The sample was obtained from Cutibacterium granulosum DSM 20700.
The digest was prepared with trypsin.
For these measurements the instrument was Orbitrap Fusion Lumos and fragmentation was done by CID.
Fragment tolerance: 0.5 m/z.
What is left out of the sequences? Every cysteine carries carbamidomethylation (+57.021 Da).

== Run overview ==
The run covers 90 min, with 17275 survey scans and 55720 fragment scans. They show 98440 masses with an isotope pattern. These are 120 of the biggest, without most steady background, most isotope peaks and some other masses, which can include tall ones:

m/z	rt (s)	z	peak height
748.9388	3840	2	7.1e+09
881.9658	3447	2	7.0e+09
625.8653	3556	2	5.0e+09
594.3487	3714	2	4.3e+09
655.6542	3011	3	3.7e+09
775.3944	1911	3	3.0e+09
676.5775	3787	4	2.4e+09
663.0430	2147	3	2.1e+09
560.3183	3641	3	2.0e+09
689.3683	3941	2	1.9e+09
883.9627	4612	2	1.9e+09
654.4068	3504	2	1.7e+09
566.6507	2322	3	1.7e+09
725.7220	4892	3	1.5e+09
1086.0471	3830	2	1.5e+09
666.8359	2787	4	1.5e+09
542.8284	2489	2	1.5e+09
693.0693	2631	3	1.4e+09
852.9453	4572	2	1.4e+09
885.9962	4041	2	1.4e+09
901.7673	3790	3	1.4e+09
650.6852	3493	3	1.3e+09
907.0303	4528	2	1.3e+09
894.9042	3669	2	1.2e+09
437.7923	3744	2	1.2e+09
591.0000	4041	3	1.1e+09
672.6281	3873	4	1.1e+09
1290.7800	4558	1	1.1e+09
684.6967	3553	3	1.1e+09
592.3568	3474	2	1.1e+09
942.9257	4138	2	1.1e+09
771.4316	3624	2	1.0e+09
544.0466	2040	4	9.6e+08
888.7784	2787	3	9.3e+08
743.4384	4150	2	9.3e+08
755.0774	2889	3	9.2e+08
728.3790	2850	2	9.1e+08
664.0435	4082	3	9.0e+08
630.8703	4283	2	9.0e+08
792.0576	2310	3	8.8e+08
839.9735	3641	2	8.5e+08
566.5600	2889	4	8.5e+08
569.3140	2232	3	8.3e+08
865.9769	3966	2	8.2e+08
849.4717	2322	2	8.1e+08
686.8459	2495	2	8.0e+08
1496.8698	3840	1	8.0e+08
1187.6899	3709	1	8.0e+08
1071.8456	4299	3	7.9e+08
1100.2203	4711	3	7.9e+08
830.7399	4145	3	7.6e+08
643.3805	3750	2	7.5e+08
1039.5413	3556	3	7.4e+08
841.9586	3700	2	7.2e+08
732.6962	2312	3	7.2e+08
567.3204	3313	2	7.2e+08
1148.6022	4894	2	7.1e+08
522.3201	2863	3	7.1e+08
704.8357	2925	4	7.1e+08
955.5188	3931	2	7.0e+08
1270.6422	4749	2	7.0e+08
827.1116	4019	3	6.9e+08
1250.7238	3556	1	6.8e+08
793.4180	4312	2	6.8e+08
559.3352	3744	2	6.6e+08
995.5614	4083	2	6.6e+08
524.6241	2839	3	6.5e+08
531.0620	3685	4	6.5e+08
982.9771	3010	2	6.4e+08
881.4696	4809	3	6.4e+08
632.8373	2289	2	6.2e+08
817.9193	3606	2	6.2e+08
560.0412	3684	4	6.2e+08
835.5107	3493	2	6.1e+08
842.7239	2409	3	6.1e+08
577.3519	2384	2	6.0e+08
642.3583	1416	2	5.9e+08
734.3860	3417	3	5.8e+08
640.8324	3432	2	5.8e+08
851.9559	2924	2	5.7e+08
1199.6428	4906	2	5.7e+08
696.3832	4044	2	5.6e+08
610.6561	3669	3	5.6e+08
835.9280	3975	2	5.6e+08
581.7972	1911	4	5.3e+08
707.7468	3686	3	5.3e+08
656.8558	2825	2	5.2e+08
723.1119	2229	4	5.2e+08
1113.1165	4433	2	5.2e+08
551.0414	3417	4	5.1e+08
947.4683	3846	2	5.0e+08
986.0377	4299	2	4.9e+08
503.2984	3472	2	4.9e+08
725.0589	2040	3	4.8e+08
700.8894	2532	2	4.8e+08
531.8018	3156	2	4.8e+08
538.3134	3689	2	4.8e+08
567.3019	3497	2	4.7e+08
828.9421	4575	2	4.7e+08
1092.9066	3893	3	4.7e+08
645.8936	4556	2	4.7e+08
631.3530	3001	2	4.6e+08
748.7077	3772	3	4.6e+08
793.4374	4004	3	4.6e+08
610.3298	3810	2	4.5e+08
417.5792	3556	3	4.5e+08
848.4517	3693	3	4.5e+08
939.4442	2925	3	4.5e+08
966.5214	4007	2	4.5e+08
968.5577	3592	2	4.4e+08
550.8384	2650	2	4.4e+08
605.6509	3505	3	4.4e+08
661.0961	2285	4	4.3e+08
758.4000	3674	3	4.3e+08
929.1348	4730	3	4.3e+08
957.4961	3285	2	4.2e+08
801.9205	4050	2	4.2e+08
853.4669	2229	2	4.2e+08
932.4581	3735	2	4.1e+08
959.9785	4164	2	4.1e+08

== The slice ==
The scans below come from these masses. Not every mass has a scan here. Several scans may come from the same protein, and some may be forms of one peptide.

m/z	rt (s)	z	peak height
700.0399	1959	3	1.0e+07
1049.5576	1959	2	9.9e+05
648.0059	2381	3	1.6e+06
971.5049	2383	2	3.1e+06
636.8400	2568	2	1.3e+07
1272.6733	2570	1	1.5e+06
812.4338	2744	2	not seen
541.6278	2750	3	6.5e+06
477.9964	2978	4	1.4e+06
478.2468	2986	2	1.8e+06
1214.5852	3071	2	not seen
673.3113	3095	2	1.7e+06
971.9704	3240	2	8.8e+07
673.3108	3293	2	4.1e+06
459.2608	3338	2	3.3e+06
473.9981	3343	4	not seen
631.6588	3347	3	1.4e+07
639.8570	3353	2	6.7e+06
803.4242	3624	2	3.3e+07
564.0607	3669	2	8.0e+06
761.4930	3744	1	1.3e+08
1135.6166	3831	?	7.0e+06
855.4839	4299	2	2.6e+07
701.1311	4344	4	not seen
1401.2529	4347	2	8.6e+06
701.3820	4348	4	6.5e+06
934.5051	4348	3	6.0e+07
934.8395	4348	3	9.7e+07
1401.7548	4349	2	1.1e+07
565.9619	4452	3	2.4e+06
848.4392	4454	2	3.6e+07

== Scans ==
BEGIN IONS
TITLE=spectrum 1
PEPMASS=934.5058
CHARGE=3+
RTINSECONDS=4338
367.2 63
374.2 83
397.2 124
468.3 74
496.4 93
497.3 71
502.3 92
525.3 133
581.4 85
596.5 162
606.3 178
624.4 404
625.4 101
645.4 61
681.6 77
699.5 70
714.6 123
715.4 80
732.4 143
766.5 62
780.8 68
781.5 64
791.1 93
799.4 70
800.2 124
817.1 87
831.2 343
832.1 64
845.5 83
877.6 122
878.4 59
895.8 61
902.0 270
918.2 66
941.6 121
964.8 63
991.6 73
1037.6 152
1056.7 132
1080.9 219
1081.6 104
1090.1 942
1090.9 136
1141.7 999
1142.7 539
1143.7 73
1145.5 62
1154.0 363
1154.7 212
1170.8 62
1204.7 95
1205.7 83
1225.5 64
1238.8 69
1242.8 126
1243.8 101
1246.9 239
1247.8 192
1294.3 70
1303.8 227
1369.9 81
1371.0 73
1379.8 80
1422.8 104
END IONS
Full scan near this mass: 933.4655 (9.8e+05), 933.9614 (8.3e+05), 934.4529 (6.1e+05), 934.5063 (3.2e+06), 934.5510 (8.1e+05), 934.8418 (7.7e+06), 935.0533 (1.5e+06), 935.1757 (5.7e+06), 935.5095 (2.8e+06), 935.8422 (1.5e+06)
Candidate: VPLGEGAPGVLVDFAHTPQAISSALAGAR
Conf.: 0.99
Assigned peaks:
367.2 b4
374.2 y4
468.3 a5
496.4 b5
525.3 a6
596.5 a7
606.3 b7-18
624.4 b7
625.4 b7 13C
645.4 y7
681.6 y14-18(2+)
714.6 y8-18
732.4 y8
780.8 b16(2+)
799.4 y16(2+)
831.2 b17(2+)
845.5 y9
877.6 b10
878.4 b10 13C
1141.7 y12
1142.7 y12 13C
1154.0 y24(2+)
1204.7 b13
1205.7 b13 13C
1242.8 y13
1243.8 y13 13C
1246.9 y26(2+)
1294.3 y27-18(2+)
1379.8 y14
1422.8 b15

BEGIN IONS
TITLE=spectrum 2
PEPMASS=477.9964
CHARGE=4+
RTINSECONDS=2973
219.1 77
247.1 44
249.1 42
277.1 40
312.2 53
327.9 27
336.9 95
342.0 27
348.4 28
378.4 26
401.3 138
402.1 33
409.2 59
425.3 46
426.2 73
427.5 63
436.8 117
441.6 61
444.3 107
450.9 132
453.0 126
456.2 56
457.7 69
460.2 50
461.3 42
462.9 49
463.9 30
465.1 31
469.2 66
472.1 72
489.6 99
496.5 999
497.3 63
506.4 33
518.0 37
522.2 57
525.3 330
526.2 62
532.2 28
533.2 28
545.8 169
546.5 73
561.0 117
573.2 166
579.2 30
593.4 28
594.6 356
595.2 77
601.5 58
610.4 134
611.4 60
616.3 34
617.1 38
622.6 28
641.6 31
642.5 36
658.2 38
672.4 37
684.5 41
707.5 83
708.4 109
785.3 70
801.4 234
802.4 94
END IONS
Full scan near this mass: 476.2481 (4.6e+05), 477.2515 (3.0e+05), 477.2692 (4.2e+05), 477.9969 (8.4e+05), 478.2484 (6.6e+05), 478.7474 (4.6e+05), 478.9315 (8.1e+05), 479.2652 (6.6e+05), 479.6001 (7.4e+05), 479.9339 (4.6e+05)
Candidate: GATDVVM(ox)EVSSHALALHR
Conf.: 0.99
Assigned peaks:
312.2 y2
425.3 y3
444.3 b5
453.0 y8(2+)
489.6 y13(3+)
496.5 y9(2+) or y4
525.3 b6-18
526.2 b6-18 13C
545.8 y10(2+)
561.0 y15(3+)
594.6 y16(3+)
610.4 y11(2+)
707.5 b14(2+)
801.4 b8-18
802.4 b8-18 13C

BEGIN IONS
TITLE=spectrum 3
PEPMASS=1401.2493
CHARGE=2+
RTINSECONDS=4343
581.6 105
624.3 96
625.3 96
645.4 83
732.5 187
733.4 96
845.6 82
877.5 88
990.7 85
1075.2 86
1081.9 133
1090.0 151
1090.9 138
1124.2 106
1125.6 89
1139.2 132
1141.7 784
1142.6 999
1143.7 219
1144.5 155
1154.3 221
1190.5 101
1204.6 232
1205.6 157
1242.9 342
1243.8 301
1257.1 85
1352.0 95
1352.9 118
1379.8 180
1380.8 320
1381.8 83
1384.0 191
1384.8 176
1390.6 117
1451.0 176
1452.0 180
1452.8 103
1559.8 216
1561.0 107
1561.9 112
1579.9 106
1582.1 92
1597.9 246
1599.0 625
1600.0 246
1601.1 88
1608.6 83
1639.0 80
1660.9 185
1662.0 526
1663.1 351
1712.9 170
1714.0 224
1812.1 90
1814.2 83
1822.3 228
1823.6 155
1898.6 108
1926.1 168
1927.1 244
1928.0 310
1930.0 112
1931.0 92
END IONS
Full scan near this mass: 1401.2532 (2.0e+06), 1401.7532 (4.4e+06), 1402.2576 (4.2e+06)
Same neutral mass as scan 1, at another charge and at about the same time. Shared peaks include that scan's b10, b13, y7, y8, y9, y12, y13 and y14.
Candidate: VPLGEGAPGVLVDFAHTPQAISSALAGAR
Conf.: 0.90
Assigned peaks:
624.3 b7
645.4 y7
732.5 y8
733.4 y8 13C
845.6 y9
877.5 b10
990.7 b11
1141.7 y12
1204.6 b13
1205.6 b13 13C
1242.9 y13
1243.8 y13 13C
1352.0 y28(2+)
1379.8 y14
1451.0 y15
1452.0 y15 13C
1559.8 b16
1561.0 b16 13C
1579.9 y16-18
1597.9 y16
1660.9 b17
1712.9 y17
1714.0 y17 13C
1812.1 y18

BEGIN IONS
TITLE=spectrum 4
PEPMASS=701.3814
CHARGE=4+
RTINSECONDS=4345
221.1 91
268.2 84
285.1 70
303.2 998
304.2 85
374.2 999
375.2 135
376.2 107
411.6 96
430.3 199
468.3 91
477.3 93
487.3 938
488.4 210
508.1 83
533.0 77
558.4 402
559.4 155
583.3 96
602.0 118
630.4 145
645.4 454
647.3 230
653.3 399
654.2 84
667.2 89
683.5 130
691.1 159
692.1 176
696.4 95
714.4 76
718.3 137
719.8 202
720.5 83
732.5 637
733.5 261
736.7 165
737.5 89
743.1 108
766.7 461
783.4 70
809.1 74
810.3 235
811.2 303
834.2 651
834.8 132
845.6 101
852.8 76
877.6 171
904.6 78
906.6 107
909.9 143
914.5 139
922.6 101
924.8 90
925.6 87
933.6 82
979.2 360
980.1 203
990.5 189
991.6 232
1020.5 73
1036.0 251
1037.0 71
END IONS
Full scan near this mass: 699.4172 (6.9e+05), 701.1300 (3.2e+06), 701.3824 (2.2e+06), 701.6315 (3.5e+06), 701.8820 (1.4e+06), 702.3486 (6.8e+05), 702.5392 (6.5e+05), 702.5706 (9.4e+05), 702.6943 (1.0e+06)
Candidate: VPLGEGAPGVLVDFAHTPQAISSALAGAR isolated at M+1
Conf.: 0.90
Assigned peaks:
285.1 y3-18
303.2 y3
374.2 y4
375.2 y4 13C
468.3 a5
487.3 y5
488.4 y5 13C
558.4 y6
559.4 y6 13C
645.4 y7
714.4 y8-18
732.5 y8
733.5 y8 13C
845.6 y9
877.6 b10
906.6 y18(2+)
979.2 b20(2+)
990.5 b11

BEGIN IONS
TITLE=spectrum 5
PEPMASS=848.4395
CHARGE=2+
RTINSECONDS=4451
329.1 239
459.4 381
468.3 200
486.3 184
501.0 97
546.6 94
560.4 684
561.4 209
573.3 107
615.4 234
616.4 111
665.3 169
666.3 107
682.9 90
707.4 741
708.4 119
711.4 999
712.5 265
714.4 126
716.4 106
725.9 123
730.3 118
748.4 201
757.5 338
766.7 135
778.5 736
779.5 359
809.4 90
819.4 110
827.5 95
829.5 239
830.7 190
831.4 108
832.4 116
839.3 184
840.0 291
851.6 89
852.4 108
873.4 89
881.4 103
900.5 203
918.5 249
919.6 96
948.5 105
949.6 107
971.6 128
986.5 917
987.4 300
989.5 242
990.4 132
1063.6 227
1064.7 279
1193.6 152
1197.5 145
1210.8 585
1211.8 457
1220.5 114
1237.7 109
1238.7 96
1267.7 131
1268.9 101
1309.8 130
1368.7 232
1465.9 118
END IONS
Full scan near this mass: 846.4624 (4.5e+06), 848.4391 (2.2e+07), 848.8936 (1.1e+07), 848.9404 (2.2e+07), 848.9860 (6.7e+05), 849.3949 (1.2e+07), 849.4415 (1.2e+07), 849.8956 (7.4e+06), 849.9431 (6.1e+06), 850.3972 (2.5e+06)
Candidate: VDATVFDVAAFTNLGR
Conf.: 0.99
Assigned peaks:
459.4 y4
468.3 b5-18
486.3 b5
560.4 y5
561.4 y5 13C
615.4 b6-18
616.4 b6-18 13C
707.4 y6
708.4 y6 13C
748.4 b7
778.5 y7
779.5 y7 13C
829.5 b8-18
900.5 b9-18
918.5 b9
919.6 b9 13C
948.5 y9
971.6 b10-18
989.5 b10
990.4 b10 13C
1063.6 y10
1210.8 y11
1211.8 y11 13C
1237.7 b12
1238.7 b12 13C
1309.8 y12

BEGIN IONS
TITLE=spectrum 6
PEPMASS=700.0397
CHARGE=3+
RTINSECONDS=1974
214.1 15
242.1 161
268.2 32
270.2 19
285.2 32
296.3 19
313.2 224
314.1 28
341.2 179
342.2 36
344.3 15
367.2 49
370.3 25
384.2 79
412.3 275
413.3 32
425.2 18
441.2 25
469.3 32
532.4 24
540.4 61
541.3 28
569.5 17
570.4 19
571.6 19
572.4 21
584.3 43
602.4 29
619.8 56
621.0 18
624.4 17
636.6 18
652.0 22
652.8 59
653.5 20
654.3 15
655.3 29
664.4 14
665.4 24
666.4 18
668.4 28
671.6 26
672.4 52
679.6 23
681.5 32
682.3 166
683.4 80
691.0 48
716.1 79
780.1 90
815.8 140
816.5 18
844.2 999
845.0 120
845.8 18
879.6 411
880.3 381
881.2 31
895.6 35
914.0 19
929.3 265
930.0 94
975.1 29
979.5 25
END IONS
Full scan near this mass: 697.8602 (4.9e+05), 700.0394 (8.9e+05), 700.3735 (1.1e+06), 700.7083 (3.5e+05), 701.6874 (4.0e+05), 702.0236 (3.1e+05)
Candidate: AAVVAGAQQVGSAEVIN(deam)GGSRR
Conf.: 0.75
Assigned peaks:
242.1 b3
313.2 y2-18
341.2 b4
384.2 a5
412.3 b5
413.3 b5 13C
469.3 b6
532.4 y5
540.4 b7
541.3 b7 13C
602.4 y12(2+)
652.0 y13(2+)
668.4 b8
716.1 y14(2+)
780.1 y15(2+)
815.8 y16(2+)
844.2 y17(2+)
879.6 y18(2+)
895.6 b10
929.3 y19(2+)

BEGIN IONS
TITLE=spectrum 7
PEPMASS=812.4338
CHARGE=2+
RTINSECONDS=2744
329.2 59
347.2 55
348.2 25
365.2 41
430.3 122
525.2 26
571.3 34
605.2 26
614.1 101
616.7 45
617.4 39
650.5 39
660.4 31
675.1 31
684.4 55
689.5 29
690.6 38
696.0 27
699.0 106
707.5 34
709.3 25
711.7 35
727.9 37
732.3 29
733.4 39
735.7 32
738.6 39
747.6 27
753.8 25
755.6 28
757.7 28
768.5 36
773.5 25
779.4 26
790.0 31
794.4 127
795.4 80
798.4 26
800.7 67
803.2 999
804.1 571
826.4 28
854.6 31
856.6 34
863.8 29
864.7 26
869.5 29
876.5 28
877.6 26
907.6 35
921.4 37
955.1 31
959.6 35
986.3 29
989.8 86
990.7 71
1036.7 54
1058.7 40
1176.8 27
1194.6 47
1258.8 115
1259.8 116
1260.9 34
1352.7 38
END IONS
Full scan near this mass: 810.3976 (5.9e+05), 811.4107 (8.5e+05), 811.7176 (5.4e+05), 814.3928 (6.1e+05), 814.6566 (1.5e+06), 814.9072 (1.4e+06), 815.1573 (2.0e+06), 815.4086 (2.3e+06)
Candidate: not identified

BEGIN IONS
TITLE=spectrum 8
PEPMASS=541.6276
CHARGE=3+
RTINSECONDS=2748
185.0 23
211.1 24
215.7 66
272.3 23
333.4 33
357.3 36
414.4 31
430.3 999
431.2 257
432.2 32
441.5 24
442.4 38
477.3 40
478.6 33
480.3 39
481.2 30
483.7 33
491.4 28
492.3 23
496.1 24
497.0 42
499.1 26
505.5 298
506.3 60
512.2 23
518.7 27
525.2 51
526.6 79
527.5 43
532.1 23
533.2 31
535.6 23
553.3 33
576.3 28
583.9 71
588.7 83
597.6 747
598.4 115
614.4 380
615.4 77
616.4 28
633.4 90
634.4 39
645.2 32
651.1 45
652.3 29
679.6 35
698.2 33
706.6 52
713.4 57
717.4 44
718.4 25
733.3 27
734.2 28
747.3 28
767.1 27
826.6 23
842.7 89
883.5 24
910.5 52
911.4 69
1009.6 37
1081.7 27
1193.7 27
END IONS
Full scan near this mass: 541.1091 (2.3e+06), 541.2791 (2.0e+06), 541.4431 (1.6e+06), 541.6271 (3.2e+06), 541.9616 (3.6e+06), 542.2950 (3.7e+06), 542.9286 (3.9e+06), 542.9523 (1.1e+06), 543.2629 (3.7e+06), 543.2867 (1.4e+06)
Candidate: QVHPGDLYVALPGTR
Conf.: 0.99
Assigned peaks:
211.1 b2-17
215.7 y4(2+)
357.3 y7(2+)
430.3 y4
431.2 y4 13C
505.5 b9(2+)
588.7 b11-18(2+) or b11-17(2+)
597.6 b11(2+)
614.4 y6
615.4 y6 13C
713.4 y7
747.3 b7
910.5 b8
1009.6 b9
1193.7 b11

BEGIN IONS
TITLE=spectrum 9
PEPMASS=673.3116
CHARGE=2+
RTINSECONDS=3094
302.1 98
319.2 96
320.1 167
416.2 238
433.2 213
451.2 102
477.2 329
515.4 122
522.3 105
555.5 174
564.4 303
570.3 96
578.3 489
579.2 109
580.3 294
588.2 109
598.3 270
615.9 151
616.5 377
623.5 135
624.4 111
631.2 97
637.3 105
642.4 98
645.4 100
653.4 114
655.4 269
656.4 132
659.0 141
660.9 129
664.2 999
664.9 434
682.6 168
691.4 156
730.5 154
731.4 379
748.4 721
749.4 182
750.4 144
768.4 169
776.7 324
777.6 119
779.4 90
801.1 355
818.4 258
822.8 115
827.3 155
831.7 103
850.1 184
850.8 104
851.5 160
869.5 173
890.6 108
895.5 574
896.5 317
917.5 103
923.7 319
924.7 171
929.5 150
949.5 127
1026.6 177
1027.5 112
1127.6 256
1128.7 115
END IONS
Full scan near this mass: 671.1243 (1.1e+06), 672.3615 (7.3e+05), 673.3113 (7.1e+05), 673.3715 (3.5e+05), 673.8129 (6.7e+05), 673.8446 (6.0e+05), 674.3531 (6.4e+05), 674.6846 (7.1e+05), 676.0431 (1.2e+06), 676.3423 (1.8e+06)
Candidate: SMTMFGITGTN(deam)GK
Conf.: 0.95
Assigned peaks:
302.1 b3-18 or y3-17
319.2 y3
320.1 b3
433.2 b4-18
451.2 b4
477.2 y5
564.4 y11(2+)
570.3 a5
578.3 y6
579.2 y6 13C
580.3 b5-18
598.3 b5
637.3 b6-18
655.4 b6
656.4 b6 13C
664.2 parent-18(2+)
691.4 y7
730.5 y8-18
731.4 y8-17
748.4 y8
749.4 y8 13C
768.4 b7
851.5 b8-18
869.5 b8
895.5 y9
896.5 y9 13C
1026.6 y10
1127.6 y11
1128.7 y11 13C

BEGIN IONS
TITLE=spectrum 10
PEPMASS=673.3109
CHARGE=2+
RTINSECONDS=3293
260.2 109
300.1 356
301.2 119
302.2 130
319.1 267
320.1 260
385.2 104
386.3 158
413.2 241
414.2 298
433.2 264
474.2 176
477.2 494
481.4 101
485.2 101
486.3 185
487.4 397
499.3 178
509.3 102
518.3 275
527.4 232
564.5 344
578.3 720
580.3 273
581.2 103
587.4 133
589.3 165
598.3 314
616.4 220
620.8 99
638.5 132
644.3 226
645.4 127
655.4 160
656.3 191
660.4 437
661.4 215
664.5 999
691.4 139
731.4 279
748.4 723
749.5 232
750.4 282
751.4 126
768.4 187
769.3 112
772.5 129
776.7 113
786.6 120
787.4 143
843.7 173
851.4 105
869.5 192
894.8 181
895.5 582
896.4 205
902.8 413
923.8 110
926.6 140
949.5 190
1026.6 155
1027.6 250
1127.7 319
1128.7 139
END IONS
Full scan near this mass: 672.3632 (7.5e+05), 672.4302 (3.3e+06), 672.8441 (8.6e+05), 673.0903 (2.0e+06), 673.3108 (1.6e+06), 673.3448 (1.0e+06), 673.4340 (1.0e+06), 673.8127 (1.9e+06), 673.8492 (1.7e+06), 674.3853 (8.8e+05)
The same precursor as scan 9, but 3 min later. Shared peaks include scan 9's y5, y6, y7, y8, y9, y10, y11 and y11(2+).
Candidate: SMTMFGITGTN(deam)GK
Conf.: 0.95
Assigned peaks:
302.2 y3-17 or b3-18
319.1 y3
320.1 b3
433.2 b4-18
477.2 y5
564.5 y11(2+)
578.3 y6
580.3 b5-18
581.2 b5-18 13C
598.3 b5
655.4 b6
664.5 parent-18(2+)
691.4 y7
731.4 y8-17
748.4 y8
749.5 y8 13C
750.4 b7-18
751.4 b7-18 13C
768.4 b7
769.3 b7 13C
851.4 b8-18
869.5 b8
895.5 y9
896.4 y9 13C
1026.6 y10
1027.6 b10
1127.7 y11
1128.7 y11 13C

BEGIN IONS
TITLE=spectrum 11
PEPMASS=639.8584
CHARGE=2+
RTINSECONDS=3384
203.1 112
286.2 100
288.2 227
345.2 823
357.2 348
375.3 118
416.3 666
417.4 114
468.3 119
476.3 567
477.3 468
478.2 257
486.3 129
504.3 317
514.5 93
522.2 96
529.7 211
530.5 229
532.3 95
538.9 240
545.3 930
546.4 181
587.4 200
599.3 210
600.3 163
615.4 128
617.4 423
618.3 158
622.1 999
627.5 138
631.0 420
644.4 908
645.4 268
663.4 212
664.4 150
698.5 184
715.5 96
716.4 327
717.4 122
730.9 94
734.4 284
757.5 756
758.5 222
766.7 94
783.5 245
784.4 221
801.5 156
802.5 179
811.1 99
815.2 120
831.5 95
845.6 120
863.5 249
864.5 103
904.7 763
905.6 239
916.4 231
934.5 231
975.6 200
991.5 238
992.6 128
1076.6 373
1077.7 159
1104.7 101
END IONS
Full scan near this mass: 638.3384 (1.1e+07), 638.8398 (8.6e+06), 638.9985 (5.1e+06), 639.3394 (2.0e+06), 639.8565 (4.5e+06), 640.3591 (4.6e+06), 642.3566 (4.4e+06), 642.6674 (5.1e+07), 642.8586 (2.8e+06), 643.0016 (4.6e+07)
Candidate: TTTAFLVEAGLR
Conf.: 0.99
Assigned peaks:
203.1 b2
286.2 b3-18
288.2 y2
345.2 y3
357.2 b4-18
375.3 b4
416.3 y4
417.4 y4 13C
504.3 b5-18
522.2 b5
538.9 y10(2+)
545.3 y5
546.4 y5 13C
617.4 b6-18
618.3 b6-18 13C
631.0 parent-18(2+)
644.4 y6
645.4 y6 13C
716.4 b7-18
717.4 b7-18 13C
734.4 b7
757.5 y7
758.5 y7 13C
863.5 b8
864.5 b8 13C
904.7 y8
905.6 y8 13C
916.4 b9-18
934.5 b9
975.6 y9
991.5 b10
992.6 b10 13C
1076.6 y10
1077.7 y10 13C
1104.7 b11

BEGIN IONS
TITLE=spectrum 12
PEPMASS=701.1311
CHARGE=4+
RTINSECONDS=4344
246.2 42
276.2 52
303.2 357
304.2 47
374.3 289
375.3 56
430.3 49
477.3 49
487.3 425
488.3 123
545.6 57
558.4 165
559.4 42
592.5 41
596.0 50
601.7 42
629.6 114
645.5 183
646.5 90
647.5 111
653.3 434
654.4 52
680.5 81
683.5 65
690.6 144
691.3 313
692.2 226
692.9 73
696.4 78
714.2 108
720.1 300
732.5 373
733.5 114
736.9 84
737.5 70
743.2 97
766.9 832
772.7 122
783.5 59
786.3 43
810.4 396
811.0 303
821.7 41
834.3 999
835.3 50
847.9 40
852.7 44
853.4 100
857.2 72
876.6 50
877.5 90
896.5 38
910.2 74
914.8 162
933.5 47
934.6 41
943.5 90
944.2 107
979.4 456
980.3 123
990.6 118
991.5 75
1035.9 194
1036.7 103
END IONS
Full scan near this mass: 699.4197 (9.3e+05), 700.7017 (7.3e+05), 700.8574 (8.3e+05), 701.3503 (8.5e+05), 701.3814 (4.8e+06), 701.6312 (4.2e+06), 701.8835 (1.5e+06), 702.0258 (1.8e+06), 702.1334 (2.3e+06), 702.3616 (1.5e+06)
Same neutral mass as scan 1, at another charge and at about the same time. Recurring here: scan 1's b10, y4, y7 and y8.
Candidate: VPLGEGAPGVLVDFAHTPQAISSALAGAR
Conf.: 0.90
Assigned peaks:
246.2 y2
303.2 y3
374.3 y4
375.3 y4 13C
487.3 y5
488.3 y5 13C
558.4 y6
559.4 y6 13C
645.5 y7
646.5 y7 13C
690.6 y14(2+)
732.5 y8
733.5 y8 13C
857.2 y17(2+)
877.5 b10
943.5 b19(2+)
979.4 b20(2+)
990.6 b11
991.5 b11 13C
1035.9 b21(2+)

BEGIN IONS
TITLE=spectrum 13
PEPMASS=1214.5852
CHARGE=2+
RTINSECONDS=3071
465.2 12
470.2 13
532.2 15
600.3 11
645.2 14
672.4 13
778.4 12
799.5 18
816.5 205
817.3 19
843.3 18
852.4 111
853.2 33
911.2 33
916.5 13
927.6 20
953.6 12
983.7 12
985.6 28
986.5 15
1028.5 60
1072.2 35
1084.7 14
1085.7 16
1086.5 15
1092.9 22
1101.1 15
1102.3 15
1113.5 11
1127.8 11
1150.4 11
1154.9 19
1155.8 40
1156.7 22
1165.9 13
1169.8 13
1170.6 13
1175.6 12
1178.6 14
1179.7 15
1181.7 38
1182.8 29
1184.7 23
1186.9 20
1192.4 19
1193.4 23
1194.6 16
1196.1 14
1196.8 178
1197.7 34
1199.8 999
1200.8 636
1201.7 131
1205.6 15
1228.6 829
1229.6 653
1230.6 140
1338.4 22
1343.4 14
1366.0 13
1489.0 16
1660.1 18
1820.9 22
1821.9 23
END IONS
Candidate: no peptide assigned

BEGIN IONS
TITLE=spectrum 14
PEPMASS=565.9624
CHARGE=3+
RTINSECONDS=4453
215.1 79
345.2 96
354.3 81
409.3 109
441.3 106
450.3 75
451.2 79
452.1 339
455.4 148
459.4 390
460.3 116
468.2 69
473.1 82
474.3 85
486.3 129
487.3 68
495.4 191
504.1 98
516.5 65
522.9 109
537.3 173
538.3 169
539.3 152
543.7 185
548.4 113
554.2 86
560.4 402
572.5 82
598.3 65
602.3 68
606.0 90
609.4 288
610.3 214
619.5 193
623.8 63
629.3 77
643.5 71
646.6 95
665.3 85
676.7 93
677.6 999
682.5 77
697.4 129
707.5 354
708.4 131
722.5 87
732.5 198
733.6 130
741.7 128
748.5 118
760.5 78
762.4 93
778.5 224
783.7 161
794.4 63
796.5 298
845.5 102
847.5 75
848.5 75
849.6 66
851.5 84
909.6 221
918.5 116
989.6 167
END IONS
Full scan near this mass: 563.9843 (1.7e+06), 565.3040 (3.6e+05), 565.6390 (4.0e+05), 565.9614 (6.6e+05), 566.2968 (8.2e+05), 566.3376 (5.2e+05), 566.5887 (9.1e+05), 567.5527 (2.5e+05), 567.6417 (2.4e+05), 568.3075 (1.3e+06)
Same neutral mass as scan 5, at another charge and at about the same time. The peaks in common include that scan's b5, b7, b9, b10, y4, y5, y6 and y7.
Candidate: VDATVFDVAAFTNLGR
Conf.: 0.99
Assigned peaks:
215.1 b2
345.2 y3
354.3 y6(2+)
441.3 y4-18
459.4 y4
460.3 y4 13C
468.2 b5-18
486.3 b5
495.4 b10(2+)
560.4 y5
606.0 y11(2+)
619.5 b12(2+)
707.5 y6
708.4 y6 13C
741.7 y14(2+)
748.5 b7
760.5 y7-18
778.5 y7
847.5 b8
918.5 b9
989.6 b10

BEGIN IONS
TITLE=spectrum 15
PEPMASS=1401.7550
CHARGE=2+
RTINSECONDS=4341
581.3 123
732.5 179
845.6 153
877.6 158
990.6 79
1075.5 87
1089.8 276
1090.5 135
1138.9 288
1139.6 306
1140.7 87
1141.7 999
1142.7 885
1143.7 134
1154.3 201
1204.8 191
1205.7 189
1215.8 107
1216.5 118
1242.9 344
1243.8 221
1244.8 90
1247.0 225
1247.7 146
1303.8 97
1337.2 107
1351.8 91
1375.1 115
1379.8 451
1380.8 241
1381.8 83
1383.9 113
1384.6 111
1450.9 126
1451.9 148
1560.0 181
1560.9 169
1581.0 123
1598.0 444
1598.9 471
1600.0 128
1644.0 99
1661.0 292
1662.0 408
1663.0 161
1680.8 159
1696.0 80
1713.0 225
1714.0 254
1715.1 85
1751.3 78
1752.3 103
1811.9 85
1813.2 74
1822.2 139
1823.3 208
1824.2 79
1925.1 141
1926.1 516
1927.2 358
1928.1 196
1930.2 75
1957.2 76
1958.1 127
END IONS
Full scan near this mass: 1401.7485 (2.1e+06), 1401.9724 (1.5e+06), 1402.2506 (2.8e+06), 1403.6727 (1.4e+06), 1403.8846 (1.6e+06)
Candidate: VPLGEGAPGVLVDFAHTPQAISSALAGAR isolated at M+1
Conf.: 0.90
Assigned peaks:
732.5 y8
845.6 y9
877.6 b10
990.6 b11
1089.8 b12
1141.7 y12
1142.7 y12 13C
1204.8 b13
1242.9 y13
1243.8 y13 13C
1247.0 y26(2+)
1351.8 b14
1379.8 y14
1380.8 y14 13C
1450.9 y15
1560.0 b16
1560.9 b16 13C
1581.0 y16-17
1598.0 y16
1598.9 y16 13C
1661.0 b17
1696.0 y17-17
1713.0 y17
1714.0 y17 13C
1811.9 y18
1925.1 y19
1957.2 b20

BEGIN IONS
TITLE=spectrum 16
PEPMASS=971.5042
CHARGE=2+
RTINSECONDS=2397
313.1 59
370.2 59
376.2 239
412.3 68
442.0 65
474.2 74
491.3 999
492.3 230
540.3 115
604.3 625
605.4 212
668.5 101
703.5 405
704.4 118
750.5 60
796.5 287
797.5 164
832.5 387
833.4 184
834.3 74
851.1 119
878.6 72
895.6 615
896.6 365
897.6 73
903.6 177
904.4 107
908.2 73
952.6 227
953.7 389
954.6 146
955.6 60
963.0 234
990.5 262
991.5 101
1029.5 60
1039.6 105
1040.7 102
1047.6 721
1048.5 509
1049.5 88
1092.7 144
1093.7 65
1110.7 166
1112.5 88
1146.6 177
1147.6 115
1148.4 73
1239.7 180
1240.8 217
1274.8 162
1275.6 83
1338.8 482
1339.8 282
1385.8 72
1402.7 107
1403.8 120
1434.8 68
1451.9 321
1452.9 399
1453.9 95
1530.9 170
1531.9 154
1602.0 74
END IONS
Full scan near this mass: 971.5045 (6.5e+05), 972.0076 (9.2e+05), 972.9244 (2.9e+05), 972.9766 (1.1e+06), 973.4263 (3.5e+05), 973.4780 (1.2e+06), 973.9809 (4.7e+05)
Candidate: AAVVAGAQQVGSAEVIN(deam)GGSR
Conf.: 0.98
Assigned peaks:
376.2 y4
412.3 b5
474.2 y5-17
491.3 y5
492.3 y5 13C
540.3 b7
604.3 y6
605.4 y6 13C
668.5 b8
703.5 y7
704.4 y7 13C
796.5 b9
797.5 b9 13C
832.5 y8
833.4 y8 13C
851.1 y18(2+)
878.6 b10-17
895.6 b10
896.6 b10 13C
903.6 y9
904.4 y9 13C
952.6 b11
990.5 y10
991.5 y10 13C
1029.5 y11-18
1039.6 b12
1047.6 y11
1048.5 y11 13C
1092.7 b13-18
1110.7 b13
1146.6 y12
1147.6 y12 13C
1239.7 b14
1274.8 y13
1275.6 y13 13C
1338.8 b15
1339.8 b15 13C
1385.8 y14-17
1402.7 y14
1434.8 b16-17
1451.9 b16
1530.9 y16
1531.9 y16 13C
1602.0 y17

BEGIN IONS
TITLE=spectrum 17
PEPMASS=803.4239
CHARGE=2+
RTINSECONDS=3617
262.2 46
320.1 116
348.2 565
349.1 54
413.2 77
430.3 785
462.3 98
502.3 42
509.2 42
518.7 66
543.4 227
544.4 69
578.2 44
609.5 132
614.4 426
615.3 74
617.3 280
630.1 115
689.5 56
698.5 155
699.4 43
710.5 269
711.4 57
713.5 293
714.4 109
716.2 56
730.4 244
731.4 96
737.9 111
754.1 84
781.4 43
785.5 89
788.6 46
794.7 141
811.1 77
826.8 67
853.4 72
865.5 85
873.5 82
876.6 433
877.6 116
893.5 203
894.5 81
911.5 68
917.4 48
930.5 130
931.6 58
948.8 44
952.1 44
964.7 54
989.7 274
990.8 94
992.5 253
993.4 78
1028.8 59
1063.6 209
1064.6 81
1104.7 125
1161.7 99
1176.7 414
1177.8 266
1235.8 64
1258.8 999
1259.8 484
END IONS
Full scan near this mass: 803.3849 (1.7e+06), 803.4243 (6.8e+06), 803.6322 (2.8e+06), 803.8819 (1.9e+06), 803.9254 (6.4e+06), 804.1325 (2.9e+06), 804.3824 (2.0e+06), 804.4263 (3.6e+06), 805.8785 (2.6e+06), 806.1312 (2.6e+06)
Against scan 8, the neutral mass is about 17.03 Da lighter. The peaks in common include that scan's y4, y6 and y7. Shifted by that mass: scan 8's b7 to 730.4, b8 to 893.5, b9 to 992.5, b11 to 1176.7.
Candidate: (pyro)-QVHPGDLYVALPGTR
Conf.: 0.99
Assigned peaks:
320.1 a3
348.2 b3
413.2 y4-17
430.3 y4
502.3 b5
543.4 y5
544.4 y5 13C
614.4 y6
615.3 y6 13C
617.3 b6
630.1 y12(2+)
689.5 y13-18(2+)
698.5 y13(2+)
713.5 y7
714.4 y7 13C
730.4 b7
731.4 b7 13C
794.7 parent-18(2+)
876.6 y8
877.6 y8 13C
893.5 b8
894.5 b8 13C
989.7 y9
990.8 y9 13C
992.5 b9
993.4 b9 13C
1063.6 b10
1064.6 b10 13C
1104.7 y10
1161.7 y11
1176.7 b11
1177.8 b11 13C
1258.8 y12
1259.8 y12 13C

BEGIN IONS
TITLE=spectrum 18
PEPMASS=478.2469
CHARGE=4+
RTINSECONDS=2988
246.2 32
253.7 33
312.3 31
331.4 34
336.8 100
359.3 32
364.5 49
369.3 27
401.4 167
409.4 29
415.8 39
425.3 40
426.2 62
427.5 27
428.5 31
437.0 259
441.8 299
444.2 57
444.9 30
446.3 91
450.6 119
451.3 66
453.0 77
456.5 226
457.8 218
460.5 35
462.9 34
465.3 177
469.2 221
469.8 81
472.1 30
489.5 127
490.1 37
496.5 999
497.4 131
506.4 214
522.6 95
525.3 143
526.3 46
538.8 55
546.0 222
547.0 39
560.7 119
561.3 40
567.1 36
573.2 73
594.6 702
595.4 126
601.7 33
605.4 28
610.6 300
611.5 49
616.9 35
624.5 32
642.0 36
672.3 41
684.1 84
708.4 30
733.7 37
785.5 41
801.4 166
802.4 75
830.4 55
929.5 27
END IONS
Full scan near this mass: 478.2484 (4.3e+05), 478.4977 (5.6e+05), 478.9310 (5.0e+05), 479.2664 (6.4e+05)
Candidate: GATDVVM(ox)EVSSHALALHR isolated at M+1
Conf.: 0.99
Assigned peaks:
312.3 y2
425.3 y3
426.2 b5-18
444.2 b5
456.5 y12(3+)
489.5 y13(3+)
496.5 y9(2+) or y4
522.6 y14(3+)
525.3 b6-18
526.3 b6-18 13C
546.0 y10(2+)
560.7 y15(3+)
594.6 y16(3+)
610.6 y11(2+)
672.3 b7-18
684.1 y12(2+)
801.4 b8-18
802.4 b8-18 13C

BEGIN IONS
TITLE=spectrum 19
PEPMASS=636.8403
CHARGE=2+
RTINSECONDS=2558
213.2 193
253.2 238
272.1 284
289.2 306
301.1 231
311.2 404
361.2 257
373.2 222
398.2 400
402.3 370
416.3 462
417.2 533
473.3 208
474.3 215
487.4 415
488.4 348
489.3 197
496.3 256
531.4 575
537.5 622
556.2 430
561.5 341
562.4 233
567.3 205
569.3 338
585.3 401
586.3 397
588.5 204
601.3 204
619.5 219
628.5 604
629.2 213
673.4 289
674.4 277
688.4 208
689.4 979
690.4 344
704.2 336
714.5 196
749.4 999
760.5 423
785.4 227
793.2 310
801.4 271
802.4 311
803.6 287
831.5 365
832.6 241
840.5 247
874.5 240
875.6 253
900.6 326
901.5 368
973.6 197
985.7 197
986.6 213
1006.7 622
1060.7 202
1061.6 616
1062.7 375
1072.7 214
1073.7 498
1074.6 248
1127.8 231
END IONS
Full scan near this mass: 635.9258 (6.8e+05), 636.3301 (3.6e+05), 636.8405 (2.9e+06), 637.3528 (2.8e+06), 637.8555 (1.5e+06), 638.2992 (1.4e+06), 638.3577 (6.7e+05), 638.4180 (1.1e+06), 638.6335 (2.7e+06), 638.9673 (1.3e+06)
Candidate: TVAAEQWAQLR
Conf.: 0.90
Assigned peaks:
272.1 b3
398.2 y3-18
416.3 y3
487.4 y4
673.4 y5
801.4 y6
840.5 b8-17
985.7 b9
1072.7 y9

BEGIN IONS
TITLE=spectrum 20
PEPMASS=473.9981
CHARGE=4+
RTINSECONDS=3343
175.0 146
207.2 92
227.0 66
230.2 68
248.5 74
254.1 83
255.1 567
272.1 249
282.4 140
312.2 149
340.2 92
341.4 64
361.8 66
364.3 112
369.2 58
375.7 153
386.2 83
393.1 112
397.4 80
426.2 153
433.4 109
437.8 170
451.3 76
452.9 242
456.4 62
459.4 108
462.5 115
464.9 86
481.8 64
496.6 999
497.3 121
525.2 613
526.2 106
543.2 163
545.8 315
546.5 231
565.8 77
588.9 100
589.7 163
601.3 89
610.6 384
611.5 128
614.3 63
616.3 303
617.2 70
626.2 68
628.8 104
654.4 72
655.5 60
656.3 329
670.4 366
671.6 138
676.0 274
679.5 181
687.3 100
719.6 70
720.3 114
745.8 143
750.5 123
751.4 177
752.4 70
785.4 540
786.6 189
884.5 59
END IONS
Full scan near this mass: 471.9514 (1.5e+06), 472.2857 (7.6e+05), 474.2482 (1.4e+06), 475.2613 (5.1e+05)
Relative to scan 2, the neutral mass is about 15.99 Da lighter. Recurring here: that scan's y2, y8(2+), y10(2+) and y11(2+).
Candidate: GATDVVMEVSSHALALHR
Conf.: 0.99
Assigned peaks:
175.0 y1
230.2 b3
312.2 y2
364.3 y10(3+)
426.2 b5-18
452.9 y8(2+)
496.6 y9(2+) or y4
525.2 b6-18
526.2 b6-18 13C
543.2 b6
545.8 y10(2+)
610.6 y11(2+)
656.3 b7-18
676.0 y12(2+)
785.4 b8-18

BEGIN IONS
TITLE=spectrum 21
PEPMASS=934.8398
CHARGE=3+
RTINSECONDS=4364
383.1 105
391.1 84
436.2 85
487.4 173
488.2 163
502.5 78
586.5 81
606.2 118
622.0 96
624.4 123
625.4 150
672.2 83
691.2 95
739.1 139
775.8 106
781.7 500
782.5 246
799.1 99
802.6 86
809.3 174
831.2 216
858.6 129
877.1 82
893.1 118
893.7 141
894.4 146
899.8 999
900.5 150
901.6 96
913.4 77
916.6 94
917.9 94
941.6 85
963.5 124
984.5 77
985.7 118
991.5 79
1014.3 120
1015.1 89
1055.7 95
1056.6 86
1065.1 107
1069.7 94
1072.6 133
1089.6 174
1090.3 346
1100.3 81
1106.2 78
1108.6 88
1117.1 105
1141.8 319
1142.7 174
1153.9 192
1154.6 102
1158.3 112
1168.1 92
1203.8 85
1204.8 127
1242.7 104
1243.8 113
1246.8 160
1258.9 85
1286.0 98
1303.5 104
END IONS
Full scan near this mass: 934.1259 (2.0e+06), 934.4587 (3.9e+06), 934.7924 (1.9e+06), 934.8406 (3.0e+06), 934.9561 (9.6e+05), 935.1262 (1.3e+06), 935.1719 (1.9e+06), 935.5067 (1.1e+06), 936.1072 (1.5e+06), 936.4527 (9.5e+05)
Candidate: VPLGEGAPGVLVDFAHTPQAISSALAGAR isolated at M+1
Conf.: 0.80
Alternatives: VPLGEGAPGVLVDFAHTPQ(deam)AISSALAGAR (0.05)
Assigned peaks for the first candidate:
487.4 y5
622.0 y13(2+)
624.4 b7
831.2 b17(2+)
916.6 y10
1089.6 b12 or y22(2+)
1141.8 y12
1142.7 y12 13C
1153.9 y24(2+)
1158.3 b24(2+)
1204.8 b13
1242.7 y13
1246.8 y26(2+)
1303.5 y27(2+)

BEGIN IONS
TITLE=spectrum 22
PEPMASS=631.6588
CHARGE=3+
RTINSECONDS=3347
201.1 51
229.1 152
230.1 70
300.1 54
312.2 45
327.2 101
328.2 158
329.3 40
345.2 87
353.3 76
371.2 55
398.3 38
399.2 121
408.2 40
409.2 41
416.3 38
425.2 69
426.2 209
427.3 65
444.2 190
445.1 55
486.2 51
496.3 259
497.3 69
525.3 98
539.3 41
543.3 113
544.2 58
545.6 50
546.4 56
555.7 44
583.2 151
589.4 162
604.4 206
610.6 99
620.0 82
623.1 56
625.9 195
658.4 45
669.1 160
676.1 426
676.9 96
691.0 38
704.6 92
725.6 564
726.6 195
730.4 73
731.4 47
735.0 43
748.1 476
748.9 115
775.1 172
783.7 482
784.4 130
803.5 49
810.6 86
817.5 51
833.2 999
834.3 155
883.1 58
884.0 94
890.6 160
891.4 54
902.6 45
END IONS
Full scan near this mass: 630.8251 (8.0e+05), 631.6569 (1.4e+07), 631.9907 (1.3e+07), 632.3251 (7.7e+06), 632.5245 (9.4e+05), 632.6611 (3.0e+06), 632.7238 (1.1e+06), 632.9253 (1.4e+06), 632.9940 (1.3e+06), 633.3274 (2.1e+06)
Same neutral mass as scan 20, at another charge and at about the same time. The peaks in common include that scan's b6, y2, y11(2+) and y12(2+).
Candidate: GATDVVMEVSSHALALHR
Conf.: 0.99
Assigned peaks:
312.2 y2
327.2 b4-18
345.2 b4
408.2 y3-17
425.2 y3
426.2 b5-18
427.3 b5-18 13C
444.2 b5
445.1 b5 13C
496.3 y4 or y9(2+)
525.3 b6-18
543.3 b6
589.4 y16(3+)
610.6 y11(2+)
625.9 parent-18(3+)
676.1 y12(2+)
725.6 y13(2+)
735.0 b15(2+)
775.1 y14(2+)
803.5 b8
817.5 y7
883.1 y16(2+)
902.6 b9

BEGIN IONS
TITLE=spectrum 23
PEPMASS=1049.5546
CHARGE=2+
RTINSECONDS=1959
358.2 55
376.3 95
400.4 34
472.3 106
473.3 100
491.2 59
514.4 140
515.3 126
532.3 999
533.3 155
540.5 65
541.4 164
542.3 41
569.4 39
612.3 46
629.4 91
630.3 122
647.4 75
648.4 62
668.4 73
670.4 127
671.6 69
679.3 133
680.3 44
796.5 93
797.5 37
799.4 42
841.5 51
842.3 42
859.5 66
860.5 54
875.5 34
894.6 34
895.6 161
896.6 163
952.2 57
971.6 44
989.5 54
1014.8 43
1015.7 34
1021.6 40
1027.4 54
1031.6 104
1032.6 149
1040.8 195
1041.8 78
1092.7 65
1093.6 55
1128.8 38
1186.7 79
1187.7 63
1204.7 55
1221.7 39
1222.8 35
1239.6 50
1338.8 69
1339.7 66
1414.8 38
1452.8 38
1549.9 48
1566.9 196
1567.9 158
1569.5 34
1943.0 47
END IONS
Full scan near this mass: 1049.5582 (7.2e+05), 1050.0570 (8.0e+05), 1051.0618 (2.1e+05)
Against scan 16, the neutral mass is about 156.10 Da heavier. The peaks in common include that scan's b7, b8, b9, b10, b14 and b15. Moved by the same mass: that scan's y4 to 532.3 (y5 here), y5 to 647.4 (y6 here), y7 to 859.5 (y8 here).
Candidate: AAVVAGAQQVGSAEVIN(deam)GGSRR
Conf.: 0.90
Assigned peaks:
400.4 y3-18
514.4 y5-18
532.3 y5
533.3 y5 13C
540.5 b7
629.4 y6-18
647.4 y6
668.4 b8
796.5 b9
797.5 b9 13C
841.5 y8-18
859.5 y8
895.6 b10
971.6 y9-17
1021.6 b12-18
1040.8 parent-18(2+)
1092.7 b13-18
1186.7 y12-17
1187.7 y12-17 13C
1221.7 b14-18
1239.6 b14
1338.8 b15
1339.7 b15 13C
1549.9 b17-17
1566.9 b17
1567.9 b17 13C

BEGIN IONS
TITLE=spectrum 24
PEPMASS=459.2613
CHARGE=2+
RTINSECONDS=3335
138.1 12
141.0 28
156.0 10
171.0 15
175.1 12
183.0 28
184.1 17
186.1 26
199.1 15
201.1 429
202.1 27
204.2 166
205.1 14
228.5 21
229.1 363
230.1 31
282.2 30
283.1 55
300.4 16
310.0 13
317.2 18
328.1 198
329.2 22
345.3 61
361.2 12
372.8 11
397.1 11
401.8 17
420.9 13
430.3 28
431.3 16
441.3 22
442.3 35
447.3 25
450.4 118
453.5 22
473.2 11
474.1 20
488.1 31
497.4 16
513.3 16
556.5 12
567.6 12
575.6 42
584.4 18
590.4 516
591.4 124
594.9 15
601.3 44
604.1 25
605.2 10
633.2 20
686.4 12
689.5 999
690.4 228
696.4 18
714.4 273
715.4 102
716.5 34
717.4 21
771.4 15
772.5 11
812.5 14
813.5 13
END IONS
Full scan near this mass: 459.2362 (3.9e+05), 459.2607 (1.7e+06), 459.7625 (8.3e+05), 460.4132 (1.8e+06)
Candidate: DLVCLLGK
Conf.: 0.99
Assigned peaks:
186.1 y2-18
201.1 a2
204.2 y2
229.1 b2
328.1 b3
345.3 y6(2+)
430.3 y4
450.4 parent-18(2+)
488.1 b4
590.4 y5
591.4 y5 13C
601.3 b5
689.5 y6
690.4 y6 13C
714.4 b6
715.4 b6 13C

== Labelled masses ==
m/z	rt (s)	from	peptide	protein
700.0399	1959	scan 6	AAVVAGAQQVGSAEVIN(deam)GGSRR (uncertain)	murE, if the peptide is right
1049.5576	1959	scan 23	AAVVAGAQQVGSAEVIN(deam)GGSRR	murE
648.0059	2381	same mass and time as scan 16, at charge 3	AAVVAGAQQVGSAEVIN(deam)GGSR	murE
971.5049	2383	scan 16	AAVVAGAQQVGSAEVIN(deam)GGSR	murE
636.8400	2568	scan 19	TVAAEQWAQLR	murE
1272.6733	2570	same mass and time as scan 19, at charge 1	TVAAEQWAQLR	murE
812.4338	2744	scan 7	unlabelled	-
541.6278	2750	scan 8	QVHPGDLYVALPGTR	murE
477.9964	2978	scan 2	GATDVVM(ox)EVSSHALALHR	murE
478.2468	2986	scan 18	GATDVVM(ox)EVSSHALALHR isolated at M+1	murE
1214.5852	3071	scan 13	unlabelled	-
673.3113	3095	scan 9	SMTMFGITGTN(deam)GK	murE
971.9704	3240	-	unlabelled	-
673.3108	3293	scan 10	SMTMFGITGTN(deam)GK	murE
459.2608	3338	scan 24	DLVCLLGK	murE
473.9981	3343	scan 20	GATDVVMEVSSHALALHR	murE
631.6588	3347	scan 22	GATDVVMEVSSHALALHR	murE
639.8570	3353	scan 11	TTTAFLVEAGLR	murE
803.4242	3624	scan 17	(pyro)-QVHPGDLYVALPGTR	murE
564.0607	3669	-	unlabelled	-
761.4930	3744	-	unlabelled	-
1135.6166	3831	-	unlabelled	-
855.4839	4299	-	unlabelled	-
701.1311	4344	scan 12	VPLGEGAPGVLVDFAHTPQAISSALAGAR	murE
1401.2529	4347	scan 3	VPLGEGAPGVLVDFAHTPQAISSALAGAR	murE
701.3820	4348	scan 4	VPLGEGAPGVLVDFAHTPQAISSALAGAR isolated at M+1	murE
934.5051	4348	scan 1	VPLGEGAPGVLVDFAHTPQAISSALAGAR	murE
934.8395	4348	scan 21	VPLGEGAPGVLVDFAHTPQAISSALAGAR isolated at M+1 (uncertain)	murE
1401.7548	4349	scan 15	VPLGEGAPGVLVDFAHTPQAISSALAGAR isolated at M+1	murE
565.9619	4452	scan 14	VDATVFDVAAFTNLGR	murE
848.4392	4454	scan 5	VDATVFDVAAFTNLGR	murE

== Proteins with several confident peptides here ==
- Scans 1, 2, 3, 4, 5, 8, 9, 10, 11, 12, 14, 15, 16, 17, 18, 19, 20, 21, 22, 23 and 24: 10 peptides of UDP-N-acetylmuramoyl-L-alanyl-D-glutamate--2,6-diaminopimelate ligase (murE, U1EWU2). These scans cover residues 46-60, 146-170, 217-250, 384-412, 470-491, 505-512 and 531-541 of its 550 residues. Scan 6 may belong here too.